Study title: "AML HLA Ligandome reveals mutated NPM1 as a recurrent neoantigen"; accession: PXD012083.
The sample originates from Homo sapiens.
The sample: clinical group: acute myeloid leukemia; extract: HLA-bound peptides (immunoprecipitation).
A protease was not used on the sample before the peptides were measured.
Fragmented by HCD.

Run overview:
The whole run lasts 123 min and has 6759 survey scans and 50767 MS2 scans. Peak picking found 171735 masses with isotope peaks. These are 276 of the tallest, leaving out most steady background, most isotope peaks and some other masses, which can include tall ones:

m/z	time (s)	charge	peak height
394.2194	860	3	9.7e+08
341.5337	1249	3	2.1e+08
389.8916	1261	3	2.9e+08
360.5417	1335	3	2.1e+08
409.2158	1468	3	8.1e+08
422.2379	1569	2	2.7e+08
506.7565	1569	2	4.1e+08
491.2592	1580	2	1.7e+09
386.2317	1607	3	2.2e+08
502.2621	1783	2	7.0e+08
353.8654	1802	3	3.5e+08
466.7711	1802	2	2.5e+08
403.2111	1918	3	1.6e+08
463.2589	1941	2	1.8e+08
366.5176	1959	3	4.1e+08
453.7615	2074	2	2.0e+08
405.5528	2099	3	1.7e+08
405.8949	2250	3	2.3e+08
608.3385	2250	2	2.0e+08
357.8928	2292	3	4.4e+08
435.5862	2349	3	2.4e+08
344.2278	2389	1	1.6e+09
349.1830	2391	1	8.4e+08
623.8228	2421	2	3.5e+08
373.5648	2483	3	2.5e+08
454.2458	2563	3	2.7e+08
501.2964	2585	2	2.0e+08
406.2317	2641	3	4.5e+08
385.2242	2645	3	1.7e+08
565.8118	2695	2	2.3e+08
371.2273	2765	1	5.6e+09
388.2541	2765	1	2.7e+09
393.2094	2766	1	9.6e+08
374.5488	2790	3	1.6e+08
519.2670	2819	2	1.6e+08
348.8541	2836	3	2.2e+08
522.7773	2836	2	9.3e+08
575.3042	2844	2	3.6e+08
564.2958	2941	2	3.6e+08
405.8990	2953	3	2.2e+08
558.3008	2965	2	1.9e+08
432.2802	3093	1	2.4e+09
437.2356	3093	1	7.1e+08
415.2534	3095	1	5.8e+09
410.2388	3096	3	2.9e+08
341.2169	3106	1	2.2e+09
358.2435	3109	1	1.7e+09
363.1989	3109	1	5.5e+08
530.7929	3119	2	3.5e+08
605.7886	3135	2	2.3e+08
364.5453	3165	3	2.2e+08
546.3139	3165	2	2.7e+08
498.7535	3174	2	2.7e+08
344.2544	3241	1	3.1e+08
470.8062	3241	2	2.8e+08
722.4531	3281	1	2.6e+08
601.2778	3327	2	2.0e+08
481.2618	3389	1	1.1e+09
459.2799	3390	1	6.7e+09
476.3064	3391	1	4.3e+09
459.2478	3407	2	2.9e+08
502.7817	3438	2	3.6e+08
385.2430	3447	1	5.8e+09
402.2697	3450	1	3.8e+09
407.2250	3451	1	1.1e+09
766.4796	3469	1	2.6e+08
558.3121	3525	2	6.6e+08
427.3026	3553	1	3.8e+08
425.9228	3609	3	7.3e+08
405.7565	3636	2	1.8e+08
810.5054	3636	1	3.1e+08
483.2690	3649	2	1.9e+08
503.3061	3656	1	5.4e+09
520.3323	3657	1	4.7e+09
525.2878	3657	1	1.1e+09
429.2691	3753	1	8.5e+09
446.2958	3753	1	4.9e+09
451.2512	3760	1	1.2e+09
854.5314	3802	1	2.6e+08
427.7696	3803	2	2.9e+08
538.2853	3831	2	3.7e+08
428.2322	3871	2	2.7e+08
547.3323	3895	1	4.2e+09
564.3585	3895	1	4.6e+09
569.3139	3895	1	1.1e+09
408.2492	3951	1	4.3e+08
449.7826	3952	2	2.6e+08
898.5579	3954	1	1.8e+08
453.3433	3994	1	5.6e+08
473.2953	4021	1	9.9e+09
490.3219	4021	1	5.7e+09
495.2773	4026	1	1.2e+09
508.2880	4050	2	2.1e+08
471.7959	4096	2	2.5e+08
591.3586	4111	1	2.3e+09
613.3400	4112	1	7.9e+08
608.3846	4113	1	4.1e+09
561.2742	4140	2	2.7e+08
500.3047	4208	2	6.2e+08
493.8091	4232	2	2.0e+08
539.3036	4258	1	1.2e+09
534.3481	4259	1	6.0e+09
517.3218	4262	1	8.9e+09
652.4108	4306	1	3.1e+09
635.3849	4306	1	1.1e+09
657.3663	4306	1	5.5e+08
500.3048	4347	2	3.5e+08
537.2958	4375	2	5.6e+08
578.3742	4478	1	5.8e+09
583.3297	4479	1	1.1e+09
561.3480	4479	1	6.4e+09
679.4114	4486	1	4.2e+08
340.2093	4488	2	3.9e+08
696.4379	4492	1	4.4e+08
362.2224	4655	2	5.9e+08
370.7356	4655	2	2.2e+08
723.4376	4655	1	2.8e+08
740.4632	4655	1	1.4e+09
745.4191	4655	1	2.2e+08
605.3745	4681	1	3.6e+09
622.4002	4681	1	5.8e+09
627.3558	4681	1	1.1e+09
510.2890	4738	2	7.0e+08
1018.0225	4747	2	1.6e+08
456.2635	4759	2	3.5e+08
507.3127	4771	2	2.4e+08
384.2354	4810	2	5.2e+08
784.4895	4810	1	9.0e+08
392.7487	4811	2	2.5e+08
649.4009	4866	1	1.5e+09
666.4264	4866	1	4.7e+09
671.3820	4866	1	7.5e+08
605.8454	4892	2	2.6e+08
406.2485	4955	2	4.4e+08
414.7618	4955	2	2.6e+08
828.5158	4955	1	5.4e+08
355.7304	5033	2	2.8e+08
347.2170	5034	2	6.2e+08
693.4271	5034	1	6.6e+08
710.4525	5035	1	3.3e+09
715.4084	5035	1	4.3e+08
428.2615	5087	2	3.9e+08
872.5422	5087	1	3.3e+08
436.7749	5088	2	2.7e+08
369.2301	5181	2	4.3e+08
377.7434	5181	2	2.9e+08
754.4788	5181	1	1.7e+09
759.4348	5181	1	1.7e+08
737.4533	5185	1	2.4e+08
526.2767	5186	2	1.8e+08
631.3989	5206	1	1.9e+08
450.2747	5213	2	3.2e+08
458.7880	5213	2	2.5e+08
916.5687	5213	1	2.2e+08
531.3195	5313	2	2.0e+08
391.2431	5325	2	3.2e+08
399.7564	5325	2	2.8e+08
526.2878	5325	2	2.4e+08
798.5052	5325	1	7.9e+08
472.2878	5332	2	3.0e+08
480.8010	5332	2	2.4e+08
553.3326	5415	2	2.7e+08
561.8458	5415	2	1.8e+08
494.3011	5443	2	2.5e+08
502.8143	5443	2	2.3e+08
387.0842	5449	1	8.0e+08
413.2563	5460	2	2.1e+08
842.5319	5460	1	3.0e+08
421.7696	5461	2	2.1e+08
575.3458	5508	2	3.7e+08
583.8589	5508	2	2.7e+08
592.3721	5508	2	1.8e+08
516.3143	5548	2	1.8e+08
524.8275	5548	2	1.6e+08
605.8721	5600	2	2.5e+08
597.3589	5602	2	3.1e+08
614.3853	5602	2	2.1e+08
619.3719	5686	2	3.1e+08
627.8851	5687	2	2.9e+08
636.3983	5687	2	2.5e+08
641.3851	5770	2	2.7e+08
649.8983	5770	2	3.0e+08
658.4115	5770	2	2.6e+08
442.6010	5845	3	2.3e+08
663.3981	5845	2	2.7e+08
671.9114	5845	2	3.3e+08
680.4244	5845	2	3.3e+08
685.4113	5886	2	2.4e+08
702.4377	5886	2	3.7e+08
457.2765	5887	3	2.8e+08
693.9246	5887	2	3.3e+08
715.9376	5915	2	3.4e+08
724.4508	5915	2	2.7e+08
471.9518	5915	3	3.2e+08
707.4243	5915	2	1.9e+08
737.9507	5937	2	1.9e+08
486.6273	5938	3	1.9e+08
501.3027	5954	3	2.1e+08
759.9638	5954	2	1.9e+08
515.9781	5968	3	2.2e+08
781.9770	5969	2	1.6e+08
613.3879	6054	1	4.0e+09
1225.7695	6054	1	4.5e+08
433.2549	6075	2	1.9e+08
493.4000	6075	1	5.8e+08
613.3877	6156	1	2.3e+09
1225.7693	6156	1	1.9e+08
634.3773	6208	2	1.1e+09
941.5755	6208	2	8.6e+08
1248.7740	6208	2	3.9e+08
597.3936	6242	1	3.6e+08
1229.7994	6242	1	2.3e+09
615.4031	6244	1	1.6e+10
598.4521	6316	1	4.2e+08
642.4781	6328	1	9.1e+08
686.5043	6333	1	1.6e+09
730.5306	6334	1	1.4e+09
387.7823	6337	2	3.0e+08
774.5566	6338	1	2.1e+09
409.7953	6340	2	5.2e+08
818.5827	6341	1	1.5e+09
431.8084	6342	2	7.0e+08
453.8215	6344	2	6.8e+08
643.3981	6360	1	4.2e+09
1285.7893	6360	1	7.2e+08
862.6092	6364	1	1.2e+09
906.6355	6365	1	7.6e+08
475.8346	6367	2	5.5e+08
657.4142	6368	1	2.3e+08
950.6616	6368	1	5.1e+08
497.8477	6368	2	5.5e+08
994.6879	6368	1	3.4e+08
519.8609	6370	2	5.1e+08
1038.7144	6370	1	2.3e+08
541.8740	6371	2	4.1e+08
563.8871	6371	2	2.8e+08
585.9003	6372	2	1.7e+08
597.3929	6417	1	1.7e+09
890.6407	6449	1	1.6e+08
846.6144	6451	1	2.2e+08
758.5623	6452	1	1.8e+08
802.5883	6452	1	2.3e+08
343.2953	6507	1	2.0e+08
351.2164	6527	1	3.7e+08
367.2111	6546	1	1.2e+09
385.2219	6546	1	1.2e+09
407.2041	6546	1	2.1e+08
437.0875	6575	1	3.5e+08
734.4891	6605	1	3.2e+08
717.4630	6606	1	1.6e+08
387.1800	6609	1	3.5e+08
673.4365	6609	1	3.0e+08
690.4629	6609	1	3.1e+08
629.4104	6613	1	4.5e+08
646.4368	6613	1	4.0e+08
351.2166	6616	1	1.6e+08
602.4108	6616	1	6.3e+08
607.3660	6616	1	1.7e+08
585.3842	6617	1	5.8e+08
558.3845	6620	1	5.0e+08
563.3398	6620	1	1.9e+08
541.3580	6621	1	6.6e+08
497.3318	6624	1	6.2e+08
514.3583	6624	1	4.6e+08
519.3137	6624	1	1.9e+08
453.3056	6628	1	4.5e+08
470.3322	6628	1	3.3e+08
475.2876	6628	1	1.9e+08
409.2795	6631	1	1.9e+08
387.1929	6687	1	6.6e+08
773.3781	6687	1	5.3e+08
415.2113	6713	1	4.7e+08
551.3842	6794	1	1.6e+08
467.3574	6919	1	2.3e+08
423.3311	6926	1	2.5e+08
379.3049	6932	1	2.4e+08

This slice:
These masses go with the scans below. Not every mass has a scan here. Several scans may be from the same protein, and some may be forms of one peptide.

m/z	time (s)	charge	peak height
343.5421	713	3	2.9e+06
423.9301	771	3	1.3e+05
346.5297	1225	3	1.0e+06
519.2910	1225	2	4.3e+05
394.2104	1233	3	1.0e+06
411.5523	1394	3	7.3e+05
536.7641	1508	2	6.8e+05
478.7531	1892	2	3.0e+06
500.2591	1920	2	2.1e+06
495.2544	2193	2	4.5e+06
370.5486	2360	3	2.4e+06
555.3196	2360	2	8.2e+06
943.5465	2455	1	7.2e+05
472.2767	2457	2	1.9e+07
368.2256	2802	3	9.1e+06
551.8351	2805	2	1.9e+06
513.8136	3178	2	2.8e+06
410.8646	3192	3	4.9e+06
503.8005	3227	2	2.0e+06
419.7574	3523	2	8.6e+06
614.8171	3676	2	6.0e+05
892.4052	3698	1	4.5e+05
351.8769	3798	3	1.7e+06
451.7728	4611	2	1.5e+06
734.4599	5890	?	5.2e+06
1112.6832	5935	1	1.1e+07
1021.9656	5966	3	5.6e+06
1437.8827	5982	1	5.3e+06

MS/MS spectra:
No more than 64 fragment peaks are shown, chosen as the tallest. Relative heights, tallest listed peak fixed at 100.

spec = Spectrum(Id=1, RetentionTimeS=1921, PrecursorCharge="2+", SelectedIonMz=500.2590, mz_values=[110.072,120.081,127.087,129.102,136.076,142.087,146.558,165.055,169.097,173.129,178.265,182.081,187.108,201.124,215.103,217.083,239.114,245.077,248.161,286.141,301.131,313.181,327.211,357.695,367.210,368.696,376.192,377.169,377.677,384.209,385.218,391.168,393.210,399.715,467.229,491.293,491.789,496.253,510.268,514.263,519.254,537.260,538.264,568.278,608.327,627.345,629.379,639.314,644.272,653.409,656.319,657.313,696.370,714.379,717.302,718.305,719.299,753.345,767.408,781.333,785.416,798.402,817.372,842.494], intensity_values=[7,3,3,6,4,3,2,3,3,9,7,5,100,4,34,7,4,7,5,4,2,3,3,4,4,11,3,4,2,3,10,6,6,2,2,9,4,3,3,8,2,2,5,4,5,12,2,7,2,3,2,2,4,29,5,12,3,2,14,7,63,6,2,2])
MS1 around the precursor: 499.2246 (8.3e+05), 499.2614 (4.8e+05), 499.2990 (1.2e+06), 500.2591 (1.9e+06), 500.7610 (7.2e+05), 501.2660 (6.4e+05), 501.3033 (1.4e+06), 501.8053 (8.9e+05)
Assigned peaks: 110.072 (Imm-H); 129.102 (y1-H2O+); 173.129 (SL-CO internal); 187.108 (a2+); 201.124 (SL internal); 215.103 (b2+); 239.114 (HT internal); 248.161 (y2+); 286.141 (b3+); 357.695 (y6++); 367.210 (y3-H2O+); 384.209 (y7-H2O++); 385.218 (y3+); 393.210 (y7++); 467.229 (SLEH internal); 496.253 (y4-H2O+); 514.263 (y4+); 627.345 (y5+); 696.370 (y6-H2O+); 714.379 (y6+); 767.408 (y7-H2O+); 785.416 (y7+)
Shortlist: {"DVASLEHTK": "secure"}

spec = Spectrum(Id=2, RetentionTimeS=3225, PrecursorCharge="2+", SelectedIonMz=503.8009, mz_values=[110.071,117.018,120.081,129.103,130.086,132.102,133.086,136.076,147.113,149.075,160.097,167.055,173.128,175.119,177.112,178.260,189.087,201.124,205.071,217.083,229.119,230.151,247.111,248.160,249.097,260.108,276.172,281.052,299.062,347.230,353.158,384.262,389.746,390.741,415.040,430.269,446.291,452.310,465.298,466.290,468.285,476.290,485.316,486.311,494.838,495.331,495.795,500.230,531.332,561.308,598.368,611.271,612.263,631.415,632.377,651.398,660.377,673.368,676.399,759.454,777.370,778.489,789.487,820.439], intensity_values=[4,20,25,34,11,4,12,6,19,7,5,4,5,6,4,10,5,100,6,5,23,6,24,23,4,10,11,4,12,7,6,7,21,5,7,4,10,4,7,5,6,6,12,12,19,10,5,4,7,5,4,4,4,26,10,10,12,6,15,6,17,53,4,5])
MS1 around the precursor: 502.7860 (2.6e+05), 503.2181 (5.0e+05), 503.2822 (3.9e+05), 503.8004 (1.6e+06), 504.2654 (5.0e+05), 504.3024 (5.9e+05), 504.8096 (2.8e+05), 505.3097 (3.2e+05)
Assigned peaks: 120.081 (Imm-F); 129.103 (y1-H2O+); 130.086 (y1-NH3+); 147.113 (y1+); 201.124 (a2+); 229.119 (b2+); 230.151 (y2-H2O+); 248.160 (y2+); 276.172 (FK internal); 347.230 (y3+); 384.262 (KGVV internal); 389.746 (y7++); 446.291 (y4+); 485.316 (y5-H2O+); 561.308 (b5+); 631.415 (y6+); 632.377 (a6+); 660.377 (b6+); 759.454 (b7+); 778.489 (y7+)
Shortlist: {"DIFKGVVTK": "secure"}

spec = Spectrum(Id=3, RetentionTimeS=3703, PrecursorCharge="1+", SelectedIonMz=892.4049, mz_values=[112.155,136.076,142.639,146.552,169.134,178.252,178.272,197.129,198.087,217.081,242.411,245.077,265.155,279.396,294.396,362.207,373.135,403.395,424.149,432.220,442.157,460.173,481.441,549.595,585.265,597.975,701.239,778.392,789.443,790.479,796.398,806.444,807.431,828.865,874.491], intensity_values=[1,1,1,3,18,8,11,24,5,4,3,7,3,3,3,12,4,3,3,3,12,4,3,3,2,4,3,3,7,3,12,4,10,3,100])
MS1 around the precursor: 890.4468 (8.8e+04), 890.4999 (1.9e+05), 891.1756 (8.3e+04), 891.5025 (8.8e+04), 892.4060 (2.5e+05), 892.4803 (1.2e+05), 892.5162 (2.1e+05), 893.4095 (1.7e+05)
Assigned peaks: 217.081 (a2+); 245.077 (b2+); 265.155 (y2+); 362.207 (y3+); 373.135 (b3+); 442.157 (b4-H2O+); 460.173 (b4+)
Shortlist: {"DEQSAPVF": "probable"}

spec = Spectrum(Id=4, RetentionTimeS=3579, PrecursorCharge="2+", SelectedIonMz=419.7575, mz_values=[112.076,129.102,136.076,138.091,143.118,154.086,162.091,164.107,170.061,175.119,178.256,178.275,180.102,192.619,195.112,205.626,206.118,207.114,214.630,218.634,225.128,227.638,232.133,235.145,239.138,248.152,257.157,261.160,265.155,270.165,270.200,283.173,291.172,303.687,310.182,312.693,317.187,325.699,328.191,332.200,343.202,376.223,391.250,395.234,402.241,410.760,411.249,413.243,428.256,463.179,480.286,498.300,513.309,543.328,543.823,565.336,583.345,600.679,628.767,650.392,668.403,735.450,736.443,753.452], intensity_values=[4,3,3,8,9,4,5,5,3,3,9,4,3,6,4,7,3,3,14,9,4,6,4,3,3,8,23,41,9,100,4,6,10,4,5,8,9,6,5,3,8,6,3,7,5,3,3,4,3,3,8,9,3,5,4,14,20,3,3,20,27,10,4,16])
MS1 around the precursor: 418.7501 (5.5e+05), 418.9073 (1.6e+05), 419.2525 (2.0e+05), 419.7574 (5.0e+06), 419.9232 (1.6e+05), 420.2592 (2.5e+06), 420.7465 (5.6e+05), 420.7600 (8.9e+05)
Assigned peaks: no ion series assigned
Shortlist: none found

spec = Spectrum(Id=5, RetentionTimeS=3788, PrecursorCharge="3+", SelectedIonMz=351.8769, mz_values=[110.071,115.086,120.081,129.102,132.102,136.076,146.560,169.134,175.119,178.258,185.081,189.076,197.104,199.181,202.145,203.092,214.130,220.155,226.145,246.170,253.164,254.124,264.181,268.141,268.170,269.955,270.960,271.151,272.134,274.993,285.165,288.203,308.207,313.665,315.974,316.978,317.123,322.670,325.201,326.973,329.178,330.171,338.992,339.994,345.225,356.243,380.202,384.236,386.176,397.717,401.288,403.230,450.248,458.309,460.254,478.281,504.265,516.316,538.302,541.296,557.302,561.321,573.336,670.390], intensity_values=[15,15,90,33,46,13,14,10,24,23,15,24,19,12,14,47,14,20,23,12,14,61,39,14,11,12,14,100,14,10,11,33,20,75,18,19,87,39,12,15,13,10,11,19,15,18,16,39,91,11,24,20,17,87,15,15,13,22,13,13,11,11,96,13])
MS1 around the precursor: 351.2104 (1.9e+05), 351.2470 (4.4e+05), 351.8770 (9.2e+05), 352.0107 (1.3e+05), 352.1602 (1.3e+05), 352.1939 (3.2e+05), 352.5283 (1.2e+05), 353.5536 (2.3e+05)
Assigned peaks: 132.102 (y1+); 254.124 (b2-NH3+); 271.151 (b2+); 356.243 (a3+); 384.236 (b3+); 403.230 (y3+); 516.316 (y4+); 573.336 (y5+); 670.390 (y6+)
Shortlist: {"NRLPGLRDL": "secure"}

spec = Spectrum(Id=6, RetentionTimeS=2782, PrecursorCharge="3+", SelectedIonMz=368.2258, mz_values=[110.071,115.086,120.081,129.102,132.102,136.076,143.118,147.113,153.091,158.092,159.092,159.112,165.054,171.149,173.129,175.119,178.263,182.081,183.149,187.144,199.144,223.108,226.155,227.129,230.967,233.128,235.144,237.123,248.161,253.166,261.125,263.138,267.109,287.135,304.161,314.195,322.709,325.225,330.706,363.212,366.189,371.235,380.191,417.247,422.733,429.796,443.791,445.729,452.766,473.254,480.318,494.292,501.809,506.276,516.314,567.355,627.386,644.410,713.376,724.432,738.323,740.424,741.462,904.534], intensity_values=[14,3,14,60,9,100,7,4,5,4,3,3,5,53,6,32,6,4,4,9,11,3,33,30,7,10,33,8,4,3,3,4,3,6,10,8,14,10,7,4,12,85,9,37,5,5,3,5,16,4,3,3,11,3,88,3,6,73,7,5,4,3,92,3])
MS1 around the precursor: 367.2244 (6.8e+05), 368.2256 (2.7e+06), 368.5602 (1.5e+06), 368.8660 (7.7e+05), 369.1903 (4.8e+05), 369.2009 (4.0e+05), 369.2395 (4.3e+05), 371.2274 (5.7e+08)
Assigned peaks: 136.076 (Imm-Y); 158.092 (y1-NH3+); 171.149 (a2+); 175.119 (y1+); 199.144 (b2+); 226.155 (PK internal); 233.128 (YP-CO internal); 235.144 (VY-CO internal); 261.125 (YP internal); 263.138 (VY internal); 287.135 (y2-NH3+); 304.161 (y2+); 314.195 (y5-NH3++); 322.709 (y5++); 325.225 (PKV internal); 371.235 (y6++); 417.247 (y3+); 452.766 (y7++); 516.314 (y4+); 627.386 (y5-NH3+); 644.410 (y5+); 724.432 (y6-NH3+); 741.462 (y6+); 904.534 (y7+)
Shortlist: {"VVYPKVIER": "secure"}

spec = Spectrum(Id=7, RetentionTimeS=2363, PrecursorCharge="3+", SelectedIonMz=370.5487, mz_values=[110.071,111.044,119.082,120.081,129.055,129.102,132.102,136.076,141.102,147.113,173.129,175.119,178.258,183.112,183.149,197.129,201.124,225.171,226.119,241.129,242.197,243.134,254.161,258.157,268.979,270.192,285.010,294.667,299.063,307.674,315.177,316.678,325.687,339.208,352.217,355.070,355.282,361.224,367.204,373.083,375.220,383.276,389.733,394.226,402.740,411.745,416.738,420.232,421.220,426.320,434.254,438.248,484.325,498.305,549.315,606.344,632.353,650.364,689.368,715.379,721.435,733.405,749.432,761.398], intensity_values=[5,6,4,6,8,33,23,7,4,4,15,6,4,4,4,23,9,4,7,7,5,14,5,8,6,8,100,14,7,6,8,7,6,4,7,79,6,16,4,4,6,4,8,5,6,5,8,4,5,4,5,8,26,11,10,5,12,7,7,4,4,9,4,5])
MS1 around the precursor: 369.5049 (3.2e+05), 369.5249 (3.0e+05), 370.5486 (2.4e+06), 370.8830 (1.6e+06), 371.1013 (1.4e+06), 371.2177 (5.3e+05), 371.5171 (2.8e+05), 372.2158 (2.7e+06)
Assigned peaks: 132.102 (y1+); 136.076 (Imm-Y); 241.129 (b2-NH3+); 243.134 (y2-NH3+); 258.157 (b2+); 316.678 (b5-H2O++); 325.687 (b5++); 375.220 (b6++); 416.738 (b7-H2O++); 421.220 (b3+); 549.315 (b4+); 632.353 (b5-H2O+); 650.364 (b5+); 721.435 (a6+); 749.432 (b6+)
Shortlist: {"TRYKTVTQL": "secure"}

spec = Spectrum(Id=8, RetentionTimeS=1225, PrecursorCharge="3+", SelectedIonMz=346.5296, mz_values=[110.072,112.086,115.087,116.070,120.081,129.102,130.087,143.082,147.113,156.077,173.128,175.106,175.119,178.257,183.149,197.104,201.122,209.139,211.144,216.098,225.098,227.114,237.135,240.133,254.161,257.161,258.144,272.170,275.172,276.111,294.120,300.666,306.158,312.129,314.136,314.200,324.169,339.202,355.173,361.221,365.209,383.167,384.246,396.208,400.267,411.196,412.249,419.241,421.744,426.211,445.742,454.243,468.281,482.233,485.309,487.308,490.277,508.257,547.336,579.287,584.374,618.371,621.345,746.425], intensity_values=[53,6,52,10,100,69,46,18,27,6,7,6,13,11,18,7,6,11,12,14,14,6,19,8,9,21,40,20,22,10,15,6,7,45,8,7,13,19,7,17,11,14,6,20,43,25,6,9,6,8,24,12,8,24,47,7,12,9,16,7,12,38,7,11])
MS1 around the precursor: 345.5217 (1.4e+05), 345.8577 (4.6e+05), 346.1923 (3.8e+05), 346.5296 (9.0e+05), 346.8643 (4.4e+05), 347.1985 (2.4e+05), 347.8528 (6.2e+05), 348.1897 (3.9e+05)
Assigned peaks: 110.072 (Imm-H); 115.087 (a2+); 129.102 (y1-H2O+); 130.087 (y1-NH3+); 143.082 (b2+); 147.113 (y1+); 257.161 (y2-H2O+); 258.144 (y2-NH3+); 275.172 (y2+); 294.120 (SSH-H2O internal); 306.158 (SHV-H2O internal); 312.129 (SSH internal); 324.169 (SHV internal); 339.202 (PIQ internal); 361.221 (y6++); 383.167 (ASSH internal); 411.196 (SSHV internal); 468.281 (y4-NH3+); 485.309 (y4+); 584.374 (y5+)
Shortlist: {"AASSHVPIQK": "secure"}

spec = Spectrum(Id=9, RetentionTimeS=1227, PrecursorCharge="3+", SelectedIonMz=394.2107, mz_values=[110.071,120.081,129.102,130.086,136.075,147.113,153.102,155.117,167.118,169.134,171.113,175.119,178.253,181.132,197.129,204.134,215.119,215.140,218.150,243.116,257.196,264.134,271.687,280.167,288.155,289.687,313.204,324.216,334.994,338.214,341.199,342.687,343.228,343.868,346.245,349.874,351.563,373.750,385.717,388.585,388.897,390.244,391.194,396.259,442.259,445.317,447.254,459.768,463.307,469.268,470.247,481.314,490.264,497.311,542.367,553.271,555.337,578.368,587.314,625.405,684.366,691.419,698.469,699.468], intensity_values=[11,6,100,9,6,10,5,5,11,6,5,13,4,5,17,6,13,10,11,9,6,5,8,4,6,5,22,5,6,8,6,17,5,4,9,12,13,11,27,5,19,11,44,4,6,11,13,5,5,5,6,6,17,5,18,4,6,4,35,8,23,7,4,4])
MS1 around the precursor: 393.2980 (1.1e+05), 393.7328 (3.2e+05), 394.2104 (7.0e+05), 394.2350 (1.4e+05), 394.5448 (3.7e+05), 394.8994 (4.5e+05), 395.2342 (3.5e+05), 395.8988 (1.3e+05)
Assigned peaks: no ion series assigned
Shortlist: none found

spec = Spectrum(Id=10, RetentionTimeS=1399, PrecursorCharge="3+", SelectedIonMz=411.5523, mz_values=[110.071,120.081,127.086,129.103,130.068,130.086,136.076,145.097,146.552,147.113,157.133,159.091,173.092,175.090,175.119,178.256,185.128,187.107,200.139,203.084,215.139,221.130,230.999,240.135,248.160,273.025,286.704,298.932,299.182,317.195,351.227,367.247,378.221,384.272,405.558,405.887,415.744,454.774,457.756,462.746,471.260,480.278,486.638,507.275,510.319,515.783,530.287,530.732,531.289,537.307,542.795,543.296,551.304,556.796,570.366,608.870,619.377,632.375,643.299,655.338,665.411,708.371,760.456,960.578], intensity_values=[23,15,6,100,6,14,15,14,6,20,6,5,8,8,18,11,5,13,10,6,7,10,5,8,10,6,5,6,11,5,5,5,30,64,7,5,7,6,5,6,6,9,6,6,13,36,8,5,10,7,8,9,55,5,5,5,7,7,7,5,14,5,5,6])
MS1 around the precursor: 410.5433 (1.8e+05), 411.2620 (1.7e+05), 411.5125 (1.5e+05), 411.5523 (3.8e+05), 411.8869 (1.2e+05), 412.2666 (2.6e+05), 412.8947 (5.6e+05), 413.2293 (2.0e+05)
Assigned peaks: 175.090 (a2+); 175.119 (y1+); 203.084 (b2+); 286.704 (y4++); 351.227 (y5++); 415.744 (y6++); 471.260 (y7-H2O++); 507.275 (y8-NH3++); 515.783 (y8++); 542.795 (y9-NH3++); 543.296 (y9-NH3++ isotope); 551.304 (y9++)
Shortlist: {"MAAEEEKRLR": "secure"}

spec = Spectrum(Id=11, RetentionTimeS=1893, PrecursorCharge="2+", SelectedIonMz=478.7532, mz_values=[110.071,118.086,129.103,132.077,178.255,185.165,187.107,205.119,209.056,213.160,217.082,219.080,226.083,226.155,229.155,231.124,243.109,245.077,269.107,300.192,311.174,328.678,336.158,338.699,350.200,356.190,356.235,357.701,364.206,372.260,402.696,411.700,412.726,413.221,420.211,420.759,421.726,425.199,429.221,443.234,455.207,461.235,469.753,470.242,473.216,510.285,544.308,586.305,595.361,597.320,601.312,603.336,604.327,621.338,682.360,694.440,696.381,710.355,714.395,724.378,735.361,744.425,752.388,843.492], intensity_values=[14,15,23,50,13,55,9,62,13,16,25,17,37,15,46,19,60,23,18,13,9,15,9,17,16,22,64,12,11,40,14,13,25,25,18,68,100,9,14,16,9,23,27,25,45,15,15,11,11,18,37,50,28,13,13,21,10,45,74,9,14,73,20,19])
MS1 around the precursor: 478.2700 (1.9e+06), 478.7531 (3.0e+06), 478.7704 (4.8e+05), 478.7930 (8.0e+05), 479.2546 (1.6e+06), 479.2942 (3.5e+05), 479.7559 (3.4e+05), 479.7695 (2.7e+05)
Assigned peaks: 110.071 (Imm-H); 118.086 (y1+); 187.107 (y2-H2O+); 205.119 (y2+); 219.080 (MS internal); 226.083 (b2-NH3+); 243.109 (b2+); 269.107 (HM internal); 311.174 (b5++); 336.158 (y3+); 356.190 (b3+); 357.701 (y6++); 411.700 (b7-NH3++); 412.726 (y7-H2O++); 413.221 (y7-NH3++); 420.211 (b7++); 421.726 (y7++); 455.207 (y4-H2O+); 469.753 (p-H2O++); 470.242 (p-NH3++); 473.216 (y4+); 510.285 (LKHM internal); 601.312 (y5+); 603.336 (b5-H2O+); 604.327 (b5-NH3+); 621.338 (b5+); 696.381 (y6-H2O+); 714.395 (y6+); 735.361 (b6-NH3+); 752.388 (b6+)
Shortlist: {"NQLKHMSV": "secure"}

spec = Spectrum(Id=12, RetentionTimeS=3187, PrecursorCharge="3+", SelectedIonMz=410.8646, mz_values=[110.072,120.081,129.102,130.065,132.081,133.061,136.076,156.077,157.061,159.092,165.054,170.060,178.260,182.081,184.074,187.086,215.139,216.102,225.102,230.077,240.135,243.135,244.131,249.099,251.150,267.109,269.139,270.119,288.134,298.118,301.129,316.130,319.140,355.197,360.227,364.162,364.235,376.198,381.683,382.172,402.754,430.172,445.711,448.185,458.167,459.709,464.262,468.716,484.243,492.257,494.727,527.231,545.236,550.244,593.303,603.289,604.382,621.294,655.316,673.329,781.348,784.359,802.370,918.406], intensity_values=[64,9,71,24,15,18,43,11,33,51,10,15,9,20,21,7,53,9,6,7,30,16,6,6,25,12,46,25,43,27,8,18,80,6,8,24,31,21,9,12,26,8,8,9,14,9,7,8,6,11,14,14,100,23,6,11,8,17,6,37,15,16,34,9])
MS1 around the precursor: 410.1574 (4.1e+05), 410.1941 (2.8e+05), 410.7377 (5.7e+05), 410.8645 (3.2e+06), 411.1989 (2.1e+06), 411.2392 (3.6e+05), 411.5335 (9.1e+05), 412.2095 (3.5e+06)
Assigned peaks: 110.072 (Imm-H); 136.076 (Imm-Y); 159.092 (Imm-W); 182.081 (y1+); 215.139 (a2+); 243.135 (b2+); 249.099 (EH-H2O internal); 267.109 (EH internal); 288.134 (EW-CO internal); 298.118 (EW-H2O internal); 301.129 (y2-H2O+); 316.130 (EW internal); 319.140 (y2+); 355.197 (EKP internal); 364.162 (PEH internal); 430.172 (y3-H2O+); 448.185 (y3+); 484.243 (EKPE internal); 492.257 (KPEH internal); 494.727 (y7++); 527.231 (y4-H2O+); 545.236 (y4+); 550.244 (y8-H2O++); 655.316 (y5-H2O+); 673.329 (y5+); 784.359 (y6-H2O+); 802.370 (y6+)
Shortlist: {"IEWEKPEHY": "secure"}

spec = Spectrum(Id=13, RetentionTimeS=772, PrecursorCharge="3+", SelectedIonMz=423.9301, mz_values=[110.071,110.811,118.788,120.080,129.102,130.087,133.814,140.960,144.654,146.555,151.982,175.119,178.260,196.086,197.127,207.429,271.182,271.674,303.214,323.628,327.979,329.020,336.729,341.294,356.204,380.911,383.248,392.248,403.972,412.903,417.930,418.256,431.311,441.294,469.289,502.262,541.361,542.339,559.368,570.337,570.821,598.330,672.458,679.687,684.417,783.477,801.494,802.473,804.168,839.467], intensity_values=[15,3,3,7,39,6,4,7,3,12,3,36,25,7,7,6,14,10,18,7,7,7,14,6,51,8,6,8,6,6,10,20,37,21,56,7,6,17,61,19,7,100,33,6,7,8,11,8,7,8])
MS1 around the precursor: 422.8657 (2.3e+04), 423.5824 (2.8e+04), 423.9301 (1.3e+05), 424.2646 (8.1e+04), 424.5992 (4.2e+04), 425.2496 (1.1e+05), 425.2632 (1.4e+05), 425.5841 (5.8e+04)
Assigned peaks: 175.119 (y1+); 271.674 (y4-NH3++); 303.214 (y2+); 336.729 (y5++); 356.204 (b4+); 392.248 (y6-H2O++); 417.930 (p-H2O+++); 418.256 (p-NH3+++); 431.311 (y3+); 441.294 (a5+); 469.289 (b5+); 541.361 (y4-H2O+); 542.339 (y4-NH3+); 559.368 (y4+); 570.337 (a6+); 598.330 (b6+); 672.458 (y5+); 783.477 (y6-H2O+); 801.494 (y6+); 839.467 (b8+)
Shortlist: {"RAAGIEIQKKR": "secure"}

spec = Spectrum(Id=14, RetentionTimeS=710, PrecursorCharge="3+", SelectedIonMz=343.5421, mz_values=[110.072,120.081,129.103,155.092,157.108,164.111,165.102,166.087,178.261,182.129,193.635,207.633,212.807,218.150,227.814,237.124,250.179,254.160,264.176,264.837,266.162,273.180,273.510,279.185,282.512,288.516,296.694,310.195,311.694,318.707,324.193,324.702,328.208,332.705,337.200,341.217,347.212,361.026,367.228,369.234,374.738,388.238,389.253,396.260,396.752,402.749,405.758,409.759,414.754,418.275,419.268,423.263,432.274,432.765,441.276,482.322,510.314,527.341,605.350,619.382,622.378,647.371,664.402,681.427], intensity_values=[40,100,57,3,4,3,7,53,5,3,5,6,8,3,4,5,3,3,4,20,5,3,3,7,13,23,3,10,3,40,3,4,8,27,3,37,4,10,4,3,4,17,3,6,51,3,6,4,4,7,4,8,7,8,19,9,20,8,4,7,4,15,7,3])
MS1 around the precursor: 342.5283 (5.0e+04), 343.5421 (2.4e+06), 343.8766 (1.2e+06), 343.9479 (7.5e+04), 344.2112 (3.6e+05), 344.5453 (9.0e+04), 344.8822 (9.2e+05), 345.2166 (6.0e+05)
Assigned peaks: 110.072 (Imm-H); 120.081 (Imm-F); 157.108 (b2++); 166.087 (y1+); 207.633 (b3++); 237.124 (y2+); 264.176 (b4++); 266.162 (HK internal); 324.193 (b5-NH3++); 332.705 (b5++); 337.200 (HKA internal); 388.238 (b6-NH3++); 396.752 (b6++); 423.263 (b7-H2O++); 432.274 (b7++); 510.314 (b4-NH3+); 527.341 (b4+); 647.371 (b5-NH3+); 664.402 (b5+)
Shortlist: {"RRTLHKAF": "secure"}

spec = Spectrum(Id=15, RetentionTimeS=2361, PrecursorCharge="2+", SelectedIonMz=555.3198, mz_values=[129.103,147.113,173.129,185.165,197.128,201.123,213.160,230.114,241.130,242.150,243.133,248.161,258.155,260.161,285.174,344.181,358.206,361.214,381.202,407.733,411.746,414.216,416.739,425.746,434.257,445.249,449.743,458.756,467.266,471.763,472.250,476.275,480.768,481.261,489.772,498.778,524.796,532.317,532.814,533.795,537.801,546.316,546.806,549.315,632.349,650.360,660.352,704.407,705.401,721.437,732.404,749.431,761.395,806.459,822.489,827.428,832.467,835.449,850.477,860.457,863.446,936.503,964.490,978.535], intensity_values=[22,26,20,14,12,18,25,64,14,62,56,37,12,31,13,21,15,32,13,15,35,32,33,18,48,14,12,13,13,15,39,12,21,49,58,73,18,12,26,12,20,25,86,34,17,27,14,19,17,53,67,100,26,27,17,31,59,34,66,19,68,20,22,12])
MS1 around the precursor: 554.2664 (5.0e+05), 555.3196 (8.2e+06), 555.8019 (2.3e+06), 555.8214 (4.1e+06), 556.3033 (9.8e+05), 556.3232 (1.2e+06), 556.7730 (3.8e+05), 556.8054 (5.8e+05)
Same neutral mass as scan 7, in a different charge state and at about the same time. Shared peaks include that scan's b2+, b4+, b5+ and b6+.
Assigned peaks: 173.129 (TV-CO internal); 201.123 (TV internal); 230.114 (TQ internal); 241.130 (b2-NH3+); 242.150 (y2-H2O+); 243.133 (y2-NH3+); 258.155 (b2+); 260.161 (y2+); 344.181 (y3-NH3+); 361.214 (y3+); 416.739 (b7-H2O++); 425.746 (b7++); 480.768 (b8-H2O++); 481.261 (b8-NH3++); 489.772 (b8++); 546.316 (p-H2O++); 546.806 (p-NH3++); 549.315 (b4+); 632.349 (b5-H2O+); 650.360 (b5+); 721.437 (a6+); 732.404 (b6-NH3+); 749.431 (b6+); 822.489 (a7+); 832.467 (b7-H2O+); 835.449 (y7-NH3+); 850.477 (b7+); 978.535 (b8+)
Shortlist: {"TRYKTVTQL": "secure"}

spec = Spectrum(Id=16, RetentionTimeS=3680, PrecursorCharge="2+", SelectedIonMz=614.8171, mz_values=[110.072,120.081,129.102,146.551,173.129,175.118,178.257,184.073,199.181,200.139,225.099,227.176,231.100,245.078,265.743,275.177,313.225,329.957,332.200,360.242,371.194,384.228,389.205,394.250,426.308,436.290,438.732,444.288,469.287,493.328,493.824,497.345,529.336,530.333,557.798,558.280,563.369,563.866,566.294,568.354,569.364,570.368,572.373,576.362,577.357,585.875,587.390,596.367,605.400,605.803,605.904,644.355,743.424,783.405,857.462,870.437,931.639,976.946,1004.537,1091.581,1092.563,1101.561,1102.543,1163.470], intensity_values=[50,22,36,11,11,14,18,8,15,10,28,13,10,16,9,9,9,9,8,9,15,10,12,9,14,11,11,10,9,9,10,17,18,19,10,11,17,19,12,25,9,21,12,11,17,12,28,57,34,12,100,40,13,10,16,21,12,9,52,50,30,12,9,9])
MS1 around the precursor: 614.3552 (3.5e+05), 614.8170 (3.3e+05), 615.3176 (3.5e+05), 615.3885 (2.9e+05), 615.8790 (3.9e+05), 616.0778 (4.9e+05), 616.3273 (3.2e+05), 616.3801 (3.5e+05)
Assigned peaks: 110.072 (Imm-H); 120.081 (Imm-F); 175.118 (y1+); 225.099 (b2+); 644.355 (y5+); 743.424 (y6+); 857.462 (y7+); 1004.537 (y8+)
Shortlist: {"HSFNVPMQLR": "secure"}

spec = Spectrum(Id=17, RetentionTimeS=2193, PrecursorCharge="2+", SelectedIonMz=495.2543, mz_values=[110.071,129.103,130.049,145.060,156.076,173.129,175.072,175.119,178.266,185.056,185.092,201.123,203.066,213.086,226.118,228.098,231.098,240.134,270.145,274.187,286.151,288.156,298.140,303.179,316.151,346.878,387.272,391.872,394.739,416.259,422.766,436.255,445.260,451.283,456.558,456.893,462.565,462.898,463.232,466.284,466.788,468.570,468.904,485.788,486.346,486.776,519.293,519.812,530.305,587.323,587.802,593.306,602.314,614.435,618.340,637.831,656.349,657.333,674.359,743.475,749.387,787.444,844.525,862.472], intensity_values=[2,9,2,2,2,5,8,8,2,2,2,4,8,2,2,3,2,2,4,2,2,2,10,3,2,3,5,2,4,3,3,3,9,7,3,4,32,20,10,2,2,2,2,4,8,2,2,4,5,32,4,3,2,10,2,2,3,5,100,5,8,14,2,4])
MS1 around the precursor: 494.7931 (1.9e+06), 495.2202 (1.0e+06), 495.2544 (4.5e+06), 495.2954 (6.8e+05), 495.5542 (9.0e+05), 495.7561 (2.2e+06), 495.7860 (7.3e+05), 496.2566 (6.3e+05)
Assigned peaks: 145.060 (SG internal); 173.129 (SI-CO internal); 175.072 (a2+); 175.119 (y1+); 185.056 (b2-H2O+); 201.123 (SI internal); 203.066 (b2+); 286.151 (y2-NH3+); 288.156 (a3+); 298.140 (b3-H2O+); 303.179 (y2+); 316.151 (b3+); 416.259 (y3+); 530.305 (y4+); 587.323 (y5+); 656.349 (y6-H2O+); 657.333 (y6-NH3+); 674.359 (y6+); 787.444 (y7+)
Shortlist: {"DSISGNLQR": "secure"}

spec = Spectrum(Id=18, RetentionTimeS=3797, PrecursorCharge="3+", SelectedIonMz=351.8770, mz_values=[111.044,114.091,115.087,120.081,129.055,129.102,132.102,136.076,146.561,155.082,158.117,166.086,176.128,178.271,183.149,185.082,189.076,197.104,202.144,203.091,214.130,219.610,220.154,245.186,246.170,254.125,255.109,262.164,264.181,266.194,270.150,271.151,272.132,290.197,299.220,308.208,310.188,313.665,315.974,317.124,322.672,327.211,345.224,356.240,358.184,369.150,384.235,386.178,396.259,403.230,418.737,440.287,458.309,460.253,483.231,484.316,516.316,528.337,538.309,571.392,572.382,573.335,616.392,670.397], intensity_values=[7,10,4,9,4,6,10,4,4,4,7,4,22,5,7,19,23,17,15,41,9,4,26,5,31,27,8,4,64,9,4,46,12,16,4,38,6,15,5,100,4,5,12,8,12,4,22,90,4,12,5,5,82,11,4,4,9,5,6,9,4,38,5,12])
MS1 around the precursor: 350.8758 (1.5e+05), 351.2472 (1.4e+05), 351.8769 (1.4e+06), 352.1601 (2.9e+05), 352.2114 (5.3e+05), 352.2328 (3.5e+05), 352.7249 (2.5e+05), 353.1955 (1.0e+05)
Same precursor as scan 5 and at about the same time. The peaks in common include that scan's b2+, b3+, y1+, y3+, y4+ and y5+.
Assigned peaks: 114.091 (y1-H2O+); 132.102 (y1+); 254.125 (b2-NH3+); 271.151 (b2+); 356.240 (a3+); 384.235 (b3+); 403.230 (y3+); 516.316 (y4+); 538.309 (b5+); 573.335 (y5+)
Shortlist: {"NRLPGLRDL": "secure"}

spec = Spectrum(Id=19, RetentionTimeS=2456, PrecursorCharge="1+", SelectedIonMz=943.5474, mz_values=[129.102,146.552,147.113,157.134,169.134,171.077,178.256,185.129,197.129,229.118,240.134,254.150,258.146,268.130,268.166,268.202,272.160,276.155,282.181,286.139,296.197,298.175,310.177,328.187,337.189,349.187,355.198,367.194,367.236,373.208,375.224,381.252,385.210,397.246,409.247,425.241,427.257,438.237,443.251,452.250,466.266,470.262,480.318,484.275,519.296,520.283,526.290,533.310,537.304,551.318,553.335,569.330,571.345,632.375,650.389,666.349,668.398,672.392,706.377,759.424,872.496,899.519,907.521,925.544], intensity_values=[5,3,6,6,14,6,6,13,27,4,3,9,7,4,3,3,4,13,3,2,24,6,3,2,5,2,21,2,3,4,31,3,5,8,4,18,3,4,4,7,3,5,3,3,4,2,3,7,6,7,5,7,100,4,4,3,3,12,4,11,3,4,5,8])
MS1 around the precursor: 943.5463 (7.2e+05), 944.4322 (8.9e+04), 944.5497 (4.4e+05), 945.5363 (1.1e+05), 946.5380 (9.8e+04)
Assigned peaks: 129.102 (y1-H2O+); 147.113 (y1+); 157.134 (a2+); 169.134 (PV-CO internal); 185.129 (b2+); 197.129 (PV internal); 229.118 (VE internal); 258.146 (y2-H2O+); 268.130 (STP-H2O internal); 272.160 (b3+); 276.155 (y2+); 286.139 (STP internal); 296.197 (PVV internal); 298.175 (TPV internal); 310.177 (VVE-H2O internal); 328.187 (VVE internal); 355.198 (b4-H2O+); 373.208 (b4+); 375.224 (y3+); 385.210 (STPV internal); 397.246 (TPVV internal); 425.241 (PVVE internal); 452.250 (b5-H2O+); 470.262 (b5+); 551.318 (b6-H2O+); 553.335 (y5-H2O+); 569.330 (b6+); 571.345 (y5+); 650.389 (b7-H2O+); 668.398 (b7+); 672.392 (y6+); 759.424 (y7+); 925.544 (p-H2O+)
Shortlist: {"ALSTPVVEK": "secure"}

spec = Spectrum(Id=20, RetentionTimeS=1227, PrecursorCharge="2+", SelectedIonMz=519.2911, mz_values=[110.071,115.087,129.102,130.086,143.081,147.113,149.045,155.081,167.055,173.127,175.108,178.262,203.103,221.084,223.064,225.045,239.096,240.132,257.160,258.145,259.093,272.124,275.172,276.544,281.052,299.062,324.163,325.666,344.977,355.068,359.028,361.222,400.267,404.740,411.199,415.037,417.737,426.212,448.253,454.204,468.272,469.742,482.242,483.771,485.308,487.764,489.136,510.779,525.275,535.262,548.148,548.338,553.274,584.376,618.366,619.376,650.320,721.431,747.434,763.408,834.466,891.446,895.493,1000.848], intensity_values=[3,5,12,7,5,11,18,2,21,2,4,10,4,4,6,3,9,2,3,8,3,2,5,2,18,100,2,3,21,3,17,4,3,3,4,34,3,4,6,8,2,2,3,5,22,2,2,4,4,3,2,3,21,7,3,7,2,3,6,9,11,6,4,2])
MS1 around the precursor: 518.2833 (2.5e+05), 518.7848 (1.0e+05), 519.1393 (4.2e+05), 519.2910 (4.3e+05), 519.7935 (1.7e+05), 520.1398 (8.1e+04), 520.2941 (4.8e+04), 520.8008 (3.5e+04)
The same neutral mass as scan 8, in a different charge state and at about the same time. Recurring here: that scan's b2+, y1+, y2+, y4+, y5+ and y6++.
Assigned peaks: 110.071 (Imm-H); 115.087 (a2+); 129.102 (y1-H2O+); 130.086 (y1-NH3+); 143.081 (b2+); 147.113 (y1+); 257.160 (y2-H2O+); 258.145 (y2-NH3+); 275.172 (y2+); 324.163 (SHV internal); 325.666 (b7++); 361.222 (y6++); 404.740 (y7++); 411.199 (SSHV internal); 426.212 (a5+); 448.253 (y8++); 454.204 (b5+); 483.771 (y9++); 485.308 (y4+); 510.779 (p-NH3++); 525.275 (a6+); 535.262 (b6-H2O+); 553.274 (b6+); 584.376 (y5+); 650.320 (b7+); 721.431 (y6+); 763.408 (b8+); 895.493 (y8+)
Shortlist: {"AASSHVPIQK": "secure"}

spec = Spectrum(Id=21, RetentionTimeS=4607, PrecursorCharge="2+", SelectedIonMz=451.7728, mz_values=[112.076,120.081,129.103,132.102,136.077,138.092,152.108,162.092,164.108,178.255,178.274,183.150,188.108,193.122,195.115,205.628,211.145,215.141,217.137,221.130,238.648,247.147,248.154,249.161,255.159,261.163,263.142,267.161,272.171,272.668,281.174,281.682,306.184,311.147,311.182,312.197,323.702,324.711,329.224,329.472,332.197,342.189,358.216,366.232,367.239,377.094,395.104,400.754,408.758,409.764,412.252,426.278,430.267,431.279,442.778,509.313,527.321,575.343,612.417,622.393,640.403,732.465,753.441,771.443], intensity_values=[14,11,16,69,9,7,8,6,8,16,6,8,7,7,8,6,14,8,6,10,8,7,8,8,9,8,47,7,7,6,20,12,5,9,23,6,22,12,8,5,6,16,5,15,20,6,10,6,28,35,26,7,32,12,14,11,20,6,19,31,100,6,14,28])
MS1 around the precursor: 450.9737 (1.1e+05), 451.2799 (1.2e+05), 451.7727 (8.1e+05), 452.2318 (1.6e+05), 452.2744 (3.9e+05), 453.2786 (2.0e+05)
Assigned peaks: 132.102 (y1+); 183.150 (PL-CO internal); 211.145 (PL internal); 215.141 (IT internal); 255.159 (b5-H2O++); 263.142 (y2+); 358.216 (y3-H2O+); 412.252 (b4-H2O+); 430.267 (b4+); 509.313 (b5-H2O+); 527.321 (b5+); 622.393 (b6-H2O+); 640.403 (b6+); 753.441 (b7-H2O+); 771.443 (b7+)
Shortlist: {"KSITPLML": "secure"}

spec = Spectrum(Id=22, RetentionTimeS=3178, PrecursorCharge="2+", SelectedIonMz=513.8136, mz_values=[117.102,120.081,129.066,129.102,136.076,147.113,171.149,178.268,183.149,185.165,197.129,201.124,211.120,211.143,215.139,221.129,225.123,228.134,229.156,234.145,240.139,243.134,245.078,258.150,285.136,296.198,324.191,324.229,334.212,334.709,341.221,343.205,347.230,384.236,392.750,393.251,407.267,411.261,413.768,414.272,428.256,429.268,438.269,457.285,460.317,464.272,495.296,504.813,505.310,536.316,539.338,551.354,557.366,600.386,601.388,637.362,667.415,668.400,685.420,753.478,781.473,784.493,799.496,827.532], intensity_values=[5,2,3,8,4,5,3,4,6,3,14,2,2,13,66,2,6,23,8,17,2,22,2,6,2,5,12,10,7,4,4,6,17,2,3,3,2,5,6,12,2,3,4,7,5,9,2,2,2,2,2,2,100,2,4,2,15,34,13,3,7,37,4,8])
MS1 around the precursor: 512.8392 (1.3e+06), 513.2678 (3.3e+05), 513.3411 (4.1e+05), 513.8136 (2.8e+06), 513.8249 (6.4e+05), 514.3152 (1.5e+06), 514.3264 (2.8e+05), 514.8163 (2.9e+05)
Assigned peaks: 129.102 (y1-H2O+); 147.113 (y1+); 183.149 (PI-CO internal); 201.124 (IS internal); 211.143 (PI internal); 215.139 (a2+); 225.123 (b2-H2O+); 228.134 (VQ internal); 234.145 (y2+); 243.134 (b2+); 324.191 (b3-H2O+); 324.229 (PII internal); 334.212 (y6-H2O++); 341.221 (IVQ internal); 347.230 (y3+); 384.236 (y7-NH3++); 392.750 (y7++); 393.251 (y7++ isotope); 411.261 (PIIS internal); 438.269 (IVQP internal); 460.317 (y4+); 504.813 (p-H2O++); 557.366 (y5+); 667.415 (y6-H2O+); 668.400 (y6-NH3+); 685.420 (y6+); 784.493 (y7+)
Shortlist: {"EIVQPIISK": "secure"}

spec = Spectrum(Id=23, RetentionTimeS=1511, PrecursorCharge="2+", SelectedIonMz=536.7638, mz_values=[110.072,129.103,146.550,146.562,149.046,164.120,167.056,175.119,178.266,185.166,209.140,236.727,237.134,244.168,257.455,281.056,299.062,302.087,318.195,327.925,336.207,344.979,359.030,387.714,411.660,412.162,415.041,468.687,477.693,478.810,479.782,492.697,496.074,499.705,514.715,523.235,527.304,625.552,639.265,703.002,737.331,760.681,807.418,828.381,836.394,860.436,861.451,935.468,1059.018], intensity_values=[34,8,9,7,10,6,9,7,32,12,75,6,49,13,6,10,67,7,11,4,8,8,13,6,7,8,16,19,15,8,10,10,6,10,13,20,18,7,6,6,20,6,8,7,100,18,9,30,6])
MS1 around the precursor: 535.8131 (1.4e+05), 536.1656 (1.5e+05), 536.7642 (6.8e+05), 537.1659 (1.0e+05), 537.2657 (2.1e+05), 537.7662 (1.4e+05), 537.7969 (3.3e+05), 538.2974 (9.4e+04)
Assigned peaks: 110.072 (Imm-H); 175.119 (y1+); 209.140 (a2+); 237.134 (b2+); 318.195 (b3-H2O+); 336.207 (b3+); 523.235 (y5+); 737.331 (y7+); 836.394 (y8+); 935.468 (y9+)
Shortlist: {"HVVVDACSSR": "secure"}

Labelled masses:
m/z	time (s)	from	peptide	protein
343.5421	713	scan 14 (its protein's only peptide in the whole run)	RRTLHKAF	SSB (rests on one peptide)
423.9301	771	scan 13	RAAGIEIQKKR	CDC5L
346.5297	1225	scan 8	AASSHVPIQK	CUL4B
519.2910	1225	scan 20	AASSHVPIQK	CUL4B
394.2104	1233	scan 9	unlabelled	-
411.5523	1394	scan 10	MAAEEEKRLR	ADSL
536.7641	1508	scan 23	HVVVDACSSR	ISOC2
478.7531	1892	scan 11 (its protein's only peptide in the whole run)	NQLKHMSV	RPA2 (rests on one peptide)
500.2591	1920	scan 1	DVASLEHTK	RAB34
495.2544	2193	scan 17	DSISGNLQR	EMILIN2
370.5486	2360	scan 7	TRYKTVTQL	EMILIN2
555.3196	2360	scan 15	TRYKTVTQL	EMILIN2
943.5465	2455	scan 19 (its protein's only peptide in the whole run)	ALSTPVVEK	GTF2E2 (rests on one peptide)
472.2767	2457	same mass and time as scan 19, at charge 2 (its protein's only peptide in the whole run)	ALSTPVVEK	GTF2E2 (rests on one peptide)
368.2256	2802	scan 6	VVYPKVIER	ADSL
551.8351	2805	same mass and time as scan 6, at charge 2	VVYPKVIER	ADSL
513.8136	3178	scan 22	EIVQPIISK	HSPA5
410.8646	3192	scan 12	IEWEKPEHY	GEN1
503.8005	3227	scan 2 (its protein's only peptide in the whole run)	DIFKGVVTK	CCDC138 (rests on one peptide)
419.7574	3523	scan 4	unlabelled	-
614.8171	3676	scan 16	HSFNVPMQLR	KDM2B
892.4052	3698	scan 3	DEQSAPVF	GEN1
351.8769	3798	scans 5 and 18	NRLPGLRDL	KDM2B
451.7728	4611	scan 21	KSITPLML	KDM2B
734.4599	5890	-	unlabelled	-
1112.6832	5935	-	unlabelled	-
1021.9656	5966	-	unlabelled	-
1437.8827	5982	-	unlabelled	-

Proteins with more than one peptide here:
- Scans 3 and 12: 2 peptides of Flap endonuclease GEN homolog 1 (GEN1, Q17RS7). These scans cover residues 416-424 and 803-810 of its 908 residues.
- Scans 5, 16, 18 and 21: 3 peptides of Lysine-specific demethylase 2B (KDM2B, Q8NHM5). These scans cover residues 331-340, 1111-1118 and 1146-1154 of its 1336 residues.
- Scans 6 and 10: 2 peptides of Adenylosuccinate lyase (ADSL, P30566). These scans cover residues 76-85 and 363-371 of its 484 residues.
- Scans 7, 15 and 17: 2 peptides of EMILIN-2 (EMILIN2, Q9BXX0). These scans cover residues 97-105 and 717-725 of its 1053 residues.